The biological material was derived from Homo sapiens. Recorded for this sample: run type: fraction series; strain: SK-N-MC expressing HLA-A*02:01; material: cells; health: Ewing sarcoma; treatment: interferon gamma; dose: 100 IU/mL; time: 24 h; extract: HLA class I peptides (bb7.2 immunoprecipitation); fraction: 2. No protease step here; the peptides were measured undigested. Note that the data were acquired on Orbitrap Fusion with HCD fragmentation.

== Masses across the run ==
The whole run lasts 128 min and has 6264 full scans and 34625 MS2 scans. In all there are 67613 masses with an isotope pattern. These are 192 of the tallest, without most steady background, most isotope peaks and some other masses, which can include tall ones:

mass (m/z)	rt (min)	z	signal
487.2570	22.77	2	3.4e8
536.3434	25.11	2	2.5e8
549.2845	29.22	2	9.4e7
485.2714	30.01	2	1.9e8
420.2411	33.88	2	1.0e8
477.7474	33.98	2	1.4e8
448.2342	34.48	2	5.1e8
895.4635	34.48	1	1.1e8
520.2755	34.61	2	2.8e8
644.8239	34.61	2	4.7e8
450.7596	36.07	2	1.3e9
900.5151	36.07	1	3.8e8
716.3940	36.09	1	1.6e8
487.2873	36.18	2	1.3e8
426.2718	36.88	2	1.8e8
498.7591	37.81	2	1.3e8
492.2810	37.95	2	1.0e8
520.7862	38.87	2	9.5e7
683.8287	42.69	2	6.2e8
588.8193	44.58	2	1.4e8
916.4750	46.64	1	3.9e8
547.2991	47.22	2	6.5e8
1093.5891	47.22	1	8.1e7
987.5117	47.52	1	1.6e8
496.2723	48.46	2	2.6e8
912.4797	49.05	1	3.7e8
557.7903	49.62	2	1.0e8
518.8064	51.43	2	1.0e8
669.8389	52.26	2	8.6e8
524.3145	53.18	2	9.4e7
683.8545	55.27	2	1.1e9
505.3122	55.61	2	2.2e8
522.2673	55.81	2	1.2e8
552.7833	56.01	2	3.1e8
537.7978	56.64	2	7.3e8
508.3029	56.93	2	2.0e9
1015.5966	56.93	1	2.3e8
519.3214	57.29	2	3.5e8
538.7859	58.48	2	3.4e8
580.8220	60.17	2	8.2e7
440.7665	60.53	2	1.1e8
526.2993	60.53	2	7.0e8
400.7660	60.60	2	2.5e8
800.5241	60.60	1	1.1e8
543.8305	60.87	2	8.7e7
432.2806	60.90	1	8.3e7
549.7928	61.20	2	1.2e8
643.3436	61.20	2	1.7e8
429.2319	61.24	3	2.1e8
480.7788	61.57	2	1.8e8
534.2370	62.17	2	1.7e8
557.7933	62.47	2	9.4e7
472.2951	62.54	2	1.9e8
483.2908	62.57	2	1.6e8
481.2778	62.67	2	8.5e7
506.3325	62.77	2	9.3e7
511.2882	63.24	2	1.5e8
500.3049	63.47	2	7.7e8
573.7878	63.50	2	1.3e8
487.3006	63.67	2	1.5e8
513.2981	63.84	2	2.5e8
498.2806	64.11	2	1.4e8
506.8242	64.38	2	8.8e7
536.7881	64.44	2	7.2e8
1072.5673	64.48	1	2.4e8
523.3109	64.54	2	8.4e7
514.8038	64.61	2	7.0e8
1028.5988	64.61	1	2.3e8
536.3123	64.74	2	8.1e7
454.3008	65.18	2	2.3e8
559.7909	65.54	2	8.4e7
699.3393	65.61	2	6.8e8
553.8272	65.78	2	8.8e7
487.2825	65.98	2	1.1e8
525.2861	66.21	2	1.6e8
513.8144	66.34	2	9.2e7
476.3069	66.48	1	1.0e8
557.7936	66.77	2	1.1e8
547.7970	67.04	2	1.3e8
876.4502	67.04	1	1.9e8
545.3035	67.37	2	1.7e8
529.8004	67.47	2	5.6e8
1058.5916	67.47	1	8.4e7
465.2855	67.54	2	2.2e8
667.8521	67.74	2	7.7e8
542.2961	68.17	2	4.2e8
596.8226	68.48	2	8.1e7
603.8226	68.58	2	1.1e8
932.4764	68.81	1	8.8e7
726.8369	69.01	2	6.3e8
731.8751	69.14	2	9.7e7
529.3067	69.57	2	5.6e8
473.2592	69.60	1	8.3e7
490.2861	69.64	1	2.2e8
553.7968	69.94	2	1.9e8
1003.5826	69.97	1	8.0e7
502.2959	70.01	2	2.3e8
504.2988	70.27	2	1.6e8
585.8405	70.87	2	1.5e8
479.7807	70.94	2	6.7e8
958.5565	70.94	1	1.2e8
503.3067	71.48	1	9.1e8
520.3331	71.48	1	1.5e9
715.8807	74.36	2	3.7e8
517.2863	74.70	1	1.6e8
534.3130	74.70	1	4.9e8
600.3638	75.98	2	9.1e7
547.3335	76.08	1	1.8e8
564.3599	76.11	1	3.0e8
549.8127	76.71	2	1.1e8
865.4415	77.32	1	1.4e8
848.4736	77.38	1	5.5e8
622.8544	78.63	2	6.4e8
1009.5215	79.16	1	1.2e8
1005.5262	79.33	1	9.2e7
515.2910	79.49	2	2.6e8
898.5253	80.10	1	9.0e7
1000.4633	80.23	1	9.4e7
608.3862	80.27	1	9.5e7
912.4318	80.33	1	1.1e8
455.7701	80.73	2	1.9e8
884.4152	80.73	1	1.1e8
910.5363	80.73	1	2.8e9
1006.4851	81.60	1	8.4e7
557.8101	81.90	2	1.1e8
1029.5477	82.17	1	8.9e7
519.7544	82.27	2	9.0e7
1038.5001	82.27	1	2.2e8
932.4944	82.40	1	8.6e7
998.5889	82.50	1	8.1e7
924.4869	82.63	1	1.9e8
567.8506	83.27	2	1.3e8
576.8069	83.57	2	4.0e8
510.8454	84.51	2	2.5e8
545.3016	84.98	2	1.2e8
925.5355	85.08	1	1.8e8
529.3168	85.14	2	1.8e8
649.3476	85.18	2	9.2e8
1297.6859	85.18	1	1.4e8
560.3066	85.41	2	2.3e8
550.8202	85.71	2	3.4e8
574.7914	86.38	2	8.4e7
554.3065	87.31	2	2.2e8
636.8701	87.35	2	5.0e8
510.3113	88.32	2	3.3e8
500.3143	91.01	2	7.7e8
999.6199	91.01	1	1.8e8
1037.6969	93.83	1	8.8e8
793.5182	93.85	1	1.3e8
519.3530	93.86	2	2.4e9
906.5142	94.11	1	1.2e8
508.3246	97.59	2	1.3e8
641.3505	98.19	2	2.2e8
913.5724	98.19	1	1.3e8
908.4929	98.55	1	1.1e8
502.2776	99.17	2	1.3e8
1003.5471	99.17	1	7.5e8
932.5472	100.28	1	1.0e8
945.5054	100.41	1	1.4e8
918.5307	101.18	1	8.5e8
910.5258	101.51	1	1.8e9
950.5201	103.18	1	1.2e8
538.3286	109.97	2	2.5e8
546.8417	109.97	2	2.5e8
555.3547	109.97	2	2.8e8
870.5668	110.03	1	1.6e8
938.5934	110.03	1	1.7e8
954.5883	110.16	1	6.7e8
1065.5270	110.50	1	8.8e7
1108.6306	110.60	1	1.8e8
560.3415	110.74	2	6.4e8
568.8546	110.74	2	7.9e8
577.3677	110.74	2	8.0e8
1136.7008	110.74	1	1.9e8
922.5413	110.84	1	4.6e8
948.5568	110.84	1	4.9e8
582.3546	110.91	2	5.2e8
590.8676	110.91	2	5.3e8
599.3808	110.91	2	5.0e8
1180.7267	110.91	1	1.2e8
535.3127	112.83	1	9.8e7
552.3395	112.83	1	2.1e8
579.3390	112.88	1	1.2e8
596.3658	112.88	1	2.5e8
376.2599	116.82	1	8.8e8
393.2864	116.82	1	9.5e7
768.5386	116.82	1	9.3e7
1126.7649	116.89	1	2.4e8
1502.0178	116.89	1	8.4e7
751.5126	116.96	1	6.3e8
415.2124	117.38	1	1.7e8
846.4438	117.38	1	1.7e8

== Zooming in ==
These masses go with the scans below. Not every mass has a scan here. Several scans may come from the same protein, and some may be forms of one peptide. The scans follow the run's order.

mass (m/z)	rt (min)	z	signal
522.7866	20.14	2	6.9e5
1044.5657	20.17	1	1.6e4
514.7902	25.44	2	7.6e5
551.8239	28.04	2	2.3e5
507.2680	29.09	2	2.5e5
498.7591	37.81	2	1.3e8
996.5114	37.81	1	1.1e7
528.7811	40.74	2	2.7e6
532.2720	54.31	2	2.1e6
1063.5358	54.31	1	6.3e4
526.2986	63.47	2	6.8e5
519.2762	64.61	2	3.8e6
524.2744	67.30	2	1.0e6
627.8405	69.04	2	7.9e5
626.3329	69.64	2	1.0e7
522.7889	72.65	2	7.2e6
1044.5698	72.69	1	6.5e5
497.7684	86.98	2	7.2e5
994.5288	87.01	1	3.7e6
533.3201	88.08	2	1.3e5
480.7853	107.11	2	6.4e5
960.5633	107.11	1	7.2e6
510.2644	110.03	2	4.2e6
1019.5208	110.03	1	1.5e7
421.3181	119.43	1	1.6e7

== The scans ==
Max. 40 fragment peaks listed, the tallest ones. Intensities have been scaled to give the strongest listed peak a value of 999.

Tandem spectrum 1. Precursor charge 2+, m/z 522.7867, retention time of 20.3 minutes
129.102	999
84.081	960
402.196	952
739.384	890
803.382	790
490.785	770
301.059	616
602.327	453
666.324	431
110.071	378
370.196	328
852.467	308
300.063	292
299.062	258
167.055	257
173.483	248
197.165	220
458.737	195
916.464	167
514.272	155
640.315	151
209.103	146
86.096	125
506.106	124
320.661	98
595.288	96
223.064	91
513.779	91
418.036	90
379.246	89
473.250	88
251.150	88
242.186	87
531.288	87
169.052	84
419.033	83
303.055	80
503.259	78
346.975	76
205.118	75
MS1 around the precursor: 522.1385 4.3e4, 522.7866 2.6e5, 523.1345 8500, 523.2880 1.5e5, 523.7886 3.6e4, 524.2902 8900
Interpreted peaks: immonium K-NH3 = 84.081 | immonium L/I = 86.096 | immonium H = 110.071 | y2 = 205.118 | b2 = 242.186 | y7-CH4SO^2 = 370.196 | b3 = 379.246 | y7^2 = 402.196 | y8^2 = 458.737 | parent-CH4SO^2 = 490.785 | parent-H2O^2 = 513.779 | parent-NH3^2 = 514.272 | y5-CH4SO = 531.288 | y5 = 595.288 | y6-CH4SO = 602.327 | y6 = 666.324 | y7-CH4SO = 739.384 | y7 = 803.382 | y8-CH4SO = 852.467 | y8 = 916.464
Top hit: KIHARSM(ox)SV - 0.99

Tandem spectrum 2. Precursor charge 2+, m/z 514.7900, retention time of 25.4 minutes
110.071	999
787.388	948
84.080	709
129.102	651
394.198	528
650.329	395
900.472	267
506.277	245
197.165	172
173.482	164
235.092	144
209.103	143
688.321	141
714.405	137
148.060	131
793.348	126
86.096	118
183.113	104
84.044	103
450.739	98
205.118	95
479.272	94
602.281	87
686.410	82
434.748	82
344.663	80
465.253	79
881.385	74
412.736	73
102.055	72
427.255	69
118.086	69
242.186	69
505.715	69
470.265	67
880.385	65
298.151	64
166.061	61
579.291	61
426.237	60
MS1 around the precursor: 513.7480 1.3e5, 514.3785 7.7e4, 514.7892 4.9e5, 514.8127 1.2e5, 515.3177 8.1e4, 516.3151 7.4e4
Against scan 1, this peptide measures about 15.99 Da lighter. Shared peaks include scan 1's b2 and y2. Moved by the same mass, divided by the ion's charge: that scan's y5 to 579.291, y6 to 650.329, y7 to 787.388, y7^2 to 394.198, y8 to 900.472.
Interpreted peaks: immonium K-NH3 = 84.080 | immonium L/I = 86.096 | immonium H = 110.071 | y1 = 118.086 | y2 = 205.118 | HA internal = 209.103 | b2 = 242.186 | y7^2 = 394.198 | b7^2 = 412.736 | y8^2 = 450.739 | parent-NH3^2 = 506.277 | y5 = 579.291 | y6 = 650.329 | y7 = 787.388 | y8 = 900.472
Top hit: KIHARSMSV - 0.99

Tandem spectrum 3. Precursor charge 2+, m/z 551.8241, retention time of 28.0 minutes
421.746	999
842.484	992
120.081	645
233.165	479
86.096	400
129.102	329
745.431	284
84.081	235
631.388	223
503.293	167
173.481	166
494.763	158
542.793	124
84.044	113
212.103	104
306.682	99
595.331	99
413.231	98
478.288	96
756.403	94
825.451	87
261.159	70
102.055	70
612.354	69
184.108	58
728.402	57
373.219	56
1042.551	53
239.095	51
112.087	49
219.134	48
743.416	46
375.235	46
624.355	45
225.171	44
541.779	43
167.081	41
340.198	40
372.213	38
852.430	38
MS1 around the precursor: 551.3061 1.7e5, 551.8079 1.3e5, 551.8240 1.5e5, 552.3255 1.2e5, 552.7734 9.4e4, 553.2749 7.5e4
Interpreted peaks: immonium Q-NH3 = 84.044 | immonium K-NH3 = 84.081 | immonium L/I = 86.096 | immonium R-NH3 = 112.087 | immonium F = 120.081 | PN-CO internal = 184.108 | PN internal = 212.103 | y2 = 219.134 | a2 = 233.165 | b2 = 261.159 | PNK internal = 340.198 | y6^2 = 373.219 | y3 = 375.235 | y7-NH3^2 = 413.231 | y7^2 = 421.746 | y8^2 = 478.288 | y4 = 503.293 | PNKQR internal = 624.355 | y5 = 631.388 | b6 = 728.402 | y6 = 745.431 | y7-NH3 = 825.451 | y7 = 842.484
Top hit: FLPNKQRTV - 0.99

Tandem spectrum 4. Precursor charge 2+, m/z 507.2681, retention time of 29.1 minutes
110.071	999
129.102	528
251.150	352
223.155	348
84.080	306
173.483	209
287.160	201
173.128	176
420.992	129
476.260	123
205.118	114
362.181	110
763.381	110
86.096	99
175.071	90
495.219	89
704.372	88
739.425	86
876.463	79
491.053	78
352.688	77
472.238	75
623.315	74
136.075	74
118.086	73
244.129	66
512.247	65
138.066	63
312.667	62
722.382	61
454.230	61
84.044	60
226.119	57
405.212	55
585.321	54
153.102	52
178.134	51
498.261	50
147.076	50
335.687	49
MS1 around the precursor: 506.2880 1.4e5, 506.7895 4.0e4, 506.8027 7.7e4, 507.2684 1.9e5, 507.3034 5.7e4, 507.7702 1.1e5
Interpreted peaks: immonium E-H2O = 84.044 | immonium K-NH3 = 84.080 | immonium L/I = 86.096 | immonium H = 110.071 | y1 = 118.086 | SS-CO internal = 147.076 | SS internal = 175.071 | y2 = 205.118 | a2 = 223.155 | DK internal = 244.129 | b2 = 251.150 | b6-H2O^2 = 352.688 | b3-H2O = 362.181 | b7^2 = 405.212 | EDKV internal = 472.238 | b4 = 495.219 | parent-H2O^2 = 498.261 | b5 = 623.315 | b6-H2O = 704.372 | b6 = 722.382 | y7 = 763.381 | y8 = 876.463
Top hit: HLEDKVSSV - 0.99

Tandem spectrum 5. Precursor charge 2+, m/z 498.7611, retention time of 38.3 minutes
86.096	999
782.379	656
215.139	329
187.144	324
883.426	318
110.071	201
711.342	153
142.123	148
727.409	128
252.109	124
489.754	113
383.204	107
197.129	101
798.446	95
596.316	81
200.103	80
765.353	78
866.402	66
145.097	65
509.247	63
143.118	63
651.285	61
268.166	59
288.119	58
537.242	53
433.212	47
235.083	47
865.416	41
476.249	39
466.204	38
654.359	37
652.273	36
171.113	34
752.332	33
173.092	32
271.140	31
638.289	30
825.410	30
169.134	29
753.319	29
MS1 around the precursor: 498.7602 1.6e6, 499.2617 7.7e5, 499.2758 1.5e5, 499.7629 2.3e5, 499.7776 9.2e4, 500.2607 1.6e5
Interpreted peaks: immonium L/I = 86.096 | immonium H = 110.071 | TA-CO internal = 145.097 | TA internal = 173.092 | a2 = 187.144 | b2-H2O = 197.129 | b2 = 215.139 | NH internal = 252.109 | b3-H2O = 268.166 | TAD internal = 288.119 | y3 = 383.204 | b8^2 = 433.212 | DVNH internal = 466.204 | parent-H2O^2 = 489.754 | y5 = 596.316 | y6 = 711.342 | y7-NH3 = 765.353 | y7 = 782.379 | b8 = 865.416 | y8-NH3 = 866.402 | y8 = 883.426
Top hit: ITADVNHNL - 0.99

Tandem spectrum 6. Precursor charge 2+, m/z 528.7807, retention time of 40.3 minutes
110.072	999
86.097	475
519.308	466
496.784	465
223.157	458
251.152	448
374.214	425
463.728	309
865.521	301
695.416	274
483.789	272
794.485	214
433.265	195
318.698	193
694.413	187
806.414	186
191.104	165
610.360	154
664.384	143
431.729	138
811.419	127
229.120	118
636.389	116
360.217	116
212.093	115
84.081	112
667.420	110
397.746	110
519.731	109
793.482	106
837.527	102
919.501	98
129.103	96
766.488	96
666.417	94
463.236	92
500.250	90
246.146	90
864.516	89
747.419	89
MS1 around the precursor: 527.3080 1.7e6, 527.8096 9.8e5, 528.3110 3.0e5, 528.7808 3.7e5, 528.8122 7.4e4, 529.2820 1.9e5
Interpreted peaks: immonium K-NH3 = 84.081 | immonium L/I = 86.097 | immonium H = 110.072 | a2 = 223.157 | y2-NH3 = 229.120 | y2 = 246.146 | b2 = 251.152 | b8^2 = 463.236 | parent-CH4SO^2 = 496.784 | a6 = 636.389 | b6 = 664.384 | b7-CH4SO = 747.419 | y7 = 806.414 | b7 = 811.419 | y8 = 919.501
Top hit: HLKDGIM(ox)NL - 0.99

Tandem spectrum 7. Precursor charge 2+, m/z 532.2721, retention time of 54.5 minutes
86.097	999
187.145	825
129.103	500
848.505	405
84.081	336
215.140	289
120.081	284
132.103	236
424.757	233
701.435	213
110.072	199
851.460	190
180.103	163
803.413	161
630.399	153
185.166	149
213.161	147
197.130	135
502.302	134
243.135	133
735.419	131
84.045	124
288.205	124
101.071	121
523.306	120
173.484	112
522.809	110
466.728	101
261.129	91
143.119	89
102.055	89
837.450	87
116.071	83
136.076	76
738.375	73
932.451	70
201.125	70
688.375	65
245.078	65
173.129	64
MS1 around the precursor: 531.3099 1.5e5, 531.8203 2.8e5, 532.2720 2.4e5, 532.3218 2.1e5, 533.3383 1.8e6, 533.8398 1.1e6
Interpreted peaks: immonium E-H2O = 84.045 | immonium K-NH3 = 84.081 | immonium L/I = 86.097 | immonium E = 102.055 | y1 = 132.103 | b2-CH4SO = 197.130 | y2-H2O = 243.135 | b2 = 261.129 | b8^2 = 466.728 | b6 = 688.375 | b7 = 803.413 | b8 = 932.451
Top hit: LM(ox)KDLADEL - 0.99

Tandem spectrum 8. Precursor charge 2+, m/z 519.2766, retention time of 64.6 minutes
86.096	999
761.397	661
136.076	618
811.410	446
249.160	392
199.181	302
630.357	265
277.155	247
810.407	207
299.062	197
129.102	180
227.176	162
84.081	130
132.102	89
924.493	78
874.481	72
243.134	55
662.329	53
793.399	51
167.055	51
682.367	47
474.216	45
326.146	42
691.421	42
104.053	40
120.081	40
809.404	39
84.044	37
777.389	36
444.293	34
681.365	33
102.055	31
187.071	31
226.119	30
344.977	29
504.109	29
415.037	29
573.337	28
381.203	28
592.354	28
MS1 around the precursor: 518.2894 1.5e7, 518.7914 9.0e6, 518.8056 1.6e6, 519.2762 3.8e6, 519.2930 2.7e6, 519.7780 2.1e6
Interpreted peaks: immonium E-H2O = 84.044 | immonium L/I = 86.096 | immonium E = 102.055 | immonium M = 104.053 | immonium Y = 136.076 | GE internal = 187.071 | a2 = 249.160 | b2 = 277.155 | y7^2 = 381.203 | y4 = 444.293 | MGER internal = 474.216 | y5 = 573.337 | y6 = 630.357 | y7 = 761.397 | y8 = 874.481
Top hit: YLMGERLGV - 0.99

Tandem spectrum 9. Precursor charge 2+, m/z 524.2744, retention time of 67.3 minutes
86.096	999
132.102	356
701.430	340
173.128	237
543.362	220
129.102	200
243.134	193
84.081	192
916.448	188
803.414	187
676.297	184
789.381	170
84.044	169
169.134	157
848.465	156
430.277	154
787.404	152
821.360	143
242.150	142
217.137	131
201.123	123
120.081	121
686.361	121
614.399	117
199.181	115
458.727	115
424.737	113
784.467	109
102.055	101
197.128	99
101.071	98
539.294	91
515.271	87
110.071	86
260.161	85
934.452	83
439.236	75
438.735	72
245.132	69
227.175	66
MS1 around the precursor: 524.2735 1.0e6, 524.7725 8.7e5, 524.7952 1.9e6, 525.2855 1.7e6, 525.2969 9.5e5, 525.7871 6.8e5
Relative to scan 7, this peptide measures about 16.00 Da lighter. Recurring here: scan 7's y1. Moved by the same mass, divided by the ion's charge: scan 7's b2 to 245.132, b7 to 787.404, b8 to 916.448, b8^2 to 458.727.
Interpreted peaks: immonium E-H2O = 84.044 | immonium K-NH3 = 84.081 | immonium L/I = 86.096 | immonium E = 102.055 | y1 = 132.102 | a2 = 217.137 | y2-H2O = 243.134 | b2 = 245.132 | b8^2 = 458.727 | parent-H2O^2 = 515.271 | b7 = 787.404 | y7 = 803.414 | b8 = 916.448 | y8 = 934.452
Top hit: LMKDLADEL - 0.98
Probable second peptide in the scan: SLM(ox)SALAARL [z=2] - b2 = 201.123 | y4 = 430.277 | y5 = 543.362 | y6 = 614.399 | y7 = 701.430 | y8 = 848.465

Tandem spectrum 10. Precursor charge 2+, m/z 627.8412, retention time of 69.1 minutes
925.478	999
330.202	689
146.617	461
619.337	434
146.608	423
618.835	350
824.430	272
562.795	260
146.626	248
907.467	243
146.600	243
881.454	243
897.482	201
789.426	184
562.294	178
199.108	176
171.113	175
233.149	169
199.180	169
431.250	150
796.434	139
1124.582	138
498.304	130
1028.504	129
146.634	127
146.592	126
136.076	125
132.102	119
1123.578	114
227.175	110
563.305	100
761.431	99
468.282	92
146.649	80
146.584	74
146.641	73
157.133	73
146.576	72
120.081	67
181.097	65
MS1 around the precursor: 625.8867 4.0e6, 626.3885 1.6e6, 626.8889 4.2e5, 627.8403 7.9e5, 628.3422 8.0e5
Interpreted peaks: y1 = 132.102 | immonium Y = 136.076 | TP-CO internal = 171.113 | TP-H2O internal = 181.097 | TP internal = 199.108 | a2 = 199.180 | b2 = 227.175 | y2 = 233.149 | y3 = 330.202 | y4 = 431.250 | b4 = 498.304 | b9^2 = 562.294 | parent-H2O^2 = 618.835 | parent-H2O^2+i = 619.337 | a6 = 796.434 | b6 = 824.430 | a7 = 897.482 | b7-H2O = 907.467 | b7 = 925.478 | y8 = 1028.504 | b9 = 1123.578 | b9+i = 1124.582
Top hit: ILDRYYTPTI - 0.99

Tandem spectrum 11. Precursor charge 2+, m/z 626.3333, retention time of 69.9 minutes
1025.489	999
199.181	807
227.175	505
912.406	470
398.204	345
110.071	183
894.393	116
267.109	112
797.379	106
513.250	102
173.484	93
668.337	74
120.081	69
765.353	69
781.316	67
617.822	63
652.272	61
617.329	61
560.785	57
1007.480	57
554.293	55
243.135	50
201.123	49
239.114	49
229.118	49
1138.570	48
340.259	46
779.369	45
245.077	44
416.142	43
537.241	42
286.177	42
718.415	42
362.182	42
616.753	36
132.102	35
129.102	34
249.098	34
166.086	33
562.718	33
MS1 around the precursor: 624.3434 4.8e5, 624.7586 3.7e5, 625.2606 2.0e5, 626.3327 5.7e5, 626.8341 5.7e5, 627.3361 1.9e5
Interpreted peaks: immonium H = 110.071 | y1 = 132.102 | a2 = 199.181 | ID-CO internal = 201.123 | b2 = 227.175 | ID internal = 229.118 | HE-CO internal = 239.114 | y2-H2O = 243.135 | DE internal = 245.077 | HE-H2O internal = 249.098 | HE internal = 267.109 | b3 = 340.259 | y3 = 398.204 | DENG internal = 416.142 | y9^2 = 513.250 | y5 = 554.293 | b10^2 = 560.785 | parent-H2O^2 = 617.329 | parent-NH3^2 = 617.822 | y6 = 668.337 | y7-H2O = 779.369 | y7 = 797.379 | y8-H2O = 894.393 | y8 = 912.406 | y9-H2O = 1007.480 | y9 = 1025.489 | y10 = 1138.570
Top hit: LIIDENGVHEL - 0.99

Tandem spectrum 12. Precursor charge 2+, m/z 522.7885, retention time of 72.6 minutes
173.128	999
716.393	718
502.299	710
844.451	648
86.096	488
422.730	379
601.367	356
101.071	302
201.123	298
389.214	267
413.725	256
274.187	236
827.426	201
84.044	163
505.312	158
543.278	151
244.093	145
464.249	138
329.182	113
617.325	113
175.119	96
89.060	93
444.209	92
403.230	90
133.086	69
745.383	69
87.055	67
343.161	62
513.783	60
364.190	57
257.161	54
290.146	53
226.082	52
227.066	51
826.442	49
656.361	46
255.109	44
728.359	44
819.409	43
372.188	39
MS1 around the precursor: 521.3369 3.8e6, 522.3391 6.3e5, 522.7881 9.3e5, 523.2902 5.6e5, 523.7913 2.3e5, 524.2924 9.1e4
Interpreted peaks: immonium Q-NH3 = 84.044 | immonium L/I = 86.096 | immonium Q = 101.071 | a2 = 173.128 | b2 = 201.123 | QD internal = 244.093 | y2-NH3 = 257.161 | y2 = 274.187 | b3 = 329.182 | QDV internal = 343.161 | y3-NH3 = 372.188 | y3 = 389.214 | y7-H2O^2 = 413.725 | y7^2 = 422.730 | b4 = 444.209 | b8^2 = 464.249 | y4 = 502.299 | parent-H2O^2 = 513.783 | b5 = 543.278 | y5 = 601.367 | b6 = 656.361 | y6 = 716.393 | y7-H2O = 826.442 | y7-NH3 = 827.426 | y7 = 844.451
Top hit: SLQDVIDRV - 0.99

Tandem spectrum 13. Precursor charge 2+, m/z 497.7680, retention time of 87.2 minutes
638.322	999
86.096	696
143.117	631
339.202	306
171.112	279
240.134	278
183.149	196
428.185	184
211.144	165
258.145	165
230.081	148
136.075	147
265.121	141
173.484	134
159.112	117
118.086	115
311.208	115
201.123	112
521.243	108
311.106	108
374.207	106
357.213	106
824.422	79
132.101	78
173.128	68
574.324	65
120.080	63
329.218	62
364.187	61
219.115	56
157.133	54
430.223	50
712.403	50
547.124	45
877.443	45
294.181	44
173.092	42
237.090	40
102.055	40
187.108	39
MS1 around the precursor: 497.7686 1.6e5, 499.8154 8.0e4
Interpreted peaks: immonium L/I = 86.096 | y1 = 118.086 | immonium Y = 136.075 | a2 = 143.117 | SV-CO internal = 159.112 | b2 = 171.112 | PI-CO internal = 183.149 | SV internal = 187.108 | y2-CH4SO = 201.123 | PI internal = 211.144 | b3-H2O = 240.134 | b3 = 258.145 | y2 = 265.121 | YM(ox) internal = 311.106 | a4 = 329.218 | b4-H2O = 339.202 | b4 = 357.213 | y3-CH4SO = 364.187 | PIY internal = 374.207 | y3 = 428.185 | PIYM(ox) internal = 521.243 | y5-CH4SO = 574.324 | y5 = 638.322 | b7-H2O = 712.403 | y7 = 824.422 | b8 = 877.443
Top hit: GLSVPIYM(ox)V - 0.99

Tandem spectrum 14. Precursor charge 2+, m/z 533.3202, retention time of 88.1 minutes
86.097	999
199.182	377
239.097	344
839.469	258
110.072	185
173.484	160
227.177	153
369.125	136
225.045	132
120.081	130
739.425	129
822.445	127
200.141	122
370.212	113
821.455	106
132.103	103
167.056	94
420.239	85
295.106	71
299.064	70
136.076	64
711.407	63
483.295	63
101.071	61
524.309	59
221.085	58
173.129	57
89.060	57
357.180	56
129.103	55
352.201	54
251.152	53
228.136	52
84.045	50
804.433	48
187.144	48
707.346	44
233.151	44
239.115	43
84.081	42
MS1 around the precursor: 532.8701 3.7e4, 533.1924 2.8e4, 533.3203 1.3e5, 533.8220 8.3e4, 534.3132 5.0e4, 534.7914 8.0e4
Interpreted peaks: immonium Q-NH3 = 84.045 | immonium L/I = 86.097 | immonium Q = 101.071 | immonium H = 110.072 | y1 = 132.103 | a2 = 199.182 | b2 = 227.177 | y2 = 233.151 | HT internal = 239.115 | LH internal = 251.152 | y3-H2O = 352.201 | IQD internal = 357.180 | y3 = 370.212 | y7^2 = 420.239 | y4 = 483.295 | y6 = 711.407 | y7-H2O = 821.455 | y7-NH3 = 822.445 | y7 = 839.469
Top hit: LIQDILHTL - 0.99

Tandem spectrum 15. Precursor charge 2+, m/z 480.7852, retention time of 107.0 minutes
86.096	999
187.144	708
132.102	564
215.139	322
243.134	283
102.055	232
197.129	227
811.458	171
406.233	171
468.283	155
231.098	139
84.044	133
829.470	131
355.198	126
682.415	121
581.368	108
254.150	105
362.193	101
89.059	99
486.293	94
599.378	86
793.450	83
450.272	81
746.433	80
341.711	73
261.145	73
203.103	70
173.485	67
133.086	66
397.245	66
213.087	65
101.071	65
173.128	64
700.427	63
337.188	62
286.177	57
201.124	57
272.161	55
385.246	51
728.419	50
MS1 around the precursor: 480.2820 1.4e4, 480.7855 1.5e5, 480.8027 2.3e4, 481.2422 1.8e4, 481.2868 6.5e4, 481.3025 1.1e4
Interpreted peaks: immonium E-H2O = 84.044 | immonium L/I = 86.096 | immonium E = 102.055 | y1 = 132.102 | TI-CO internal = 187.144 | TI-H2O internal = 197.129 | TE-CO internal = 203.103 | TE-H2O internal = 213.087 | TI internal = 215.139 | TE internal = 231.098 | y2-H2O = 243.134 | b3-H2O = 254.150 | y2 = 261.145 | b3 = 272.161 | b4-H2O = 355.198 | y3 = 362.193 | b5-H2O = 468.283 | b5 = 486.293 | b6-H2O = 581.368 | b6 = 599.378 | b7-H2O = 682.415 | b7 = 700.427 | b8-H2O = 811.458 | b8 = 829.470
Top hit: GTITLITEL - 0.85 / SLLTALTEI - 0.05

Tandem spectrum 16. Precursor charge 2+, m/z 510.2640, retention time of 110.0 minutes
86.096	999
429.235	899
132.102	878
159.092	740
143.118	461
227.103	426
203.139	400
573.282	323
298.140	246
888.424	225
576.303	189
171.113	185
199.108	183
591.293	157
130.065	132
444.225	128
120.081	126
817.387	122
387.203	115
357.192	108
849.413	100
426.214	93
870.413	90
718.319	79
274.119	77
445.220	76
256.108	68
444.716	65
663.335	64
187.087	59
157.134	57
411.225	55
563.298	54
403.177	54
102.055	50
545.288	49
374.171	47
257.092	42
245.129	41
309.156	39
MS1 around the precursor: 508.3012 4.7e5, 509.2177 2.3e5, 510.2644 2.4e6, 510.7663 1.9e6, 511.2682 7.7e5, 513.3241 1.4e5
Interpreted peaks: immonium L/I = 86.096 | immonium E = 102.055 | immonium F = 120.081 | y1 = 132.102 | a2 = 143.118 | immonium W = 159.092 | b2 = 171.113 | PE-CO internal = 199.108 | y2 = 203.139 | PE internal = 227.103 | FP internal = 245.129 | WS-H2O internal = 256.108 | WS internal = 274.119 | PEA internal = 298.140 | b3 = 357.192 | FPE internal = 374.171 | LWS internal = 387.203 | y4-H2O = 411.225 | b4-H2O = 426.214 | y4 = 429.235 | b4 = 444.225 | a5 = 563.298 | b5-H2O = 573.282 | y5 = 576.303 | b5 = 591.293 | y6 = 663.335 | b7 = 817.387 | y7 = 849.413 | b8-H2O = 870.413 | b8 = 888.424
Top hit: GLWSFPEAL - 0.99

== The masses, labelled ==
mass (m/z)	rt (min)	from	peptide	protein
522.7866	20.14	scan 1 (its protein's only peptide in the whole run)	KIHARSM(ox)SV	PSMC2 (rests on one peptide)
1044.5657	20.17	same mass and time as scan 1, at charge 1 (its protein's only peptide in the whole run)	KIHARSM(ox)SV	PSMC2 (rests on one peptide)
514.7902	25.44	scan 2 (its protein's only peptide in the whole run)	KIHARSMSV	PSMC2 (rests on one peptide)
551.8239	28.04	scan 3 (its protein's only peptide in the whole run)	FLPNKQRTV	RAF1 (or a close relative) (rests on one peptide)
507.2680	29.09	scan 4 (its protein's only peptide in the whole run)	HLEDKVSSV	DPH6 (rests on one peptide)
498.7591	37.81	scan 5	ITADVNHNL	UAP1
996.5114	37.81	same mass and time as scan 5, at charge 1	ITADVNHNL	UAP1
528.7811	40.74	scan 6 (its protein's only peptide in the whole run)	HLKDGIM(ox)NL	GTF2A1 (rests on one peptide)
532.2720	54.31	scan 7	LM(ox)KDLADEL	LDHA
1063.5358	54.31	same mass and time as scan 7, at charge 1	LM(ox)KDLADEL	LDHA
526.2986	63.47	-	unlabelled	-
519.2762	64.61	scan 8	YLMGERLGV	LDHA
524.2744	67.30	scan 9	LMKDLADEL	LDHA
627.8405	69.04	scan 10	ILDRYYTPTI	PSMB2
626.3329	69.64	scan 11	LIIDENGVHEL	UAP1
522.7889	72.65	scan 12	SLQDVIDRV	EP400
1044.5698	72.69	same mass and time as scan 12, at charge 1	SLQDVIDRV	EP400
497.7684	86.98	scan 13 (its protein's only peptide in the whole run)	GLSVPIYM(ox)V	VPS26C (rests on one peptide)
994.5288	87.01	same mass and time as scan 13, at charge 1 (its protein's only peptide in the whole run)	GLSVPIYM(ox)V	VPS26C (rests on one peptide)
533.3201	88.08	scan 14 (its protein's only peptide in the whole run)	LIQDILHTL	MYO19 (rests on one peptide)
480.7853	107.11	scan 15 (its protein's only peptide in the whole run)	GTITLITEL	AP1G2 (rests on one peptide)
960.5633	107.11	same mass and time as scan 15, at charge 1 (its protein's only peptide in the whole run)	GTITLITEL	AP1G2 (rests on one peptide)
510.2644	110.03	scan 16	GLWSFPEAL	PAPPA
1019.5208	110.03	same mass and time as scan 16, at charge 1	GLWSFPEAL	PAPPA
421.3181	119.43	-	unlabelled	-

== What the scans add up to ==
- Scans 5 and 11: 2 peptides of UDP-N-acetylhexosamine pyrophosphorylase (UAP1, Q16222). These scans cover residues 463-471 and 507-517 of its 522 residues.
- Scans 7, 8 and 9: 2 peptides of L-lactate dehydrogenase A chain (LDHA, P00338). These scans cover residues 40-48 and 172-180 of its 332 residues.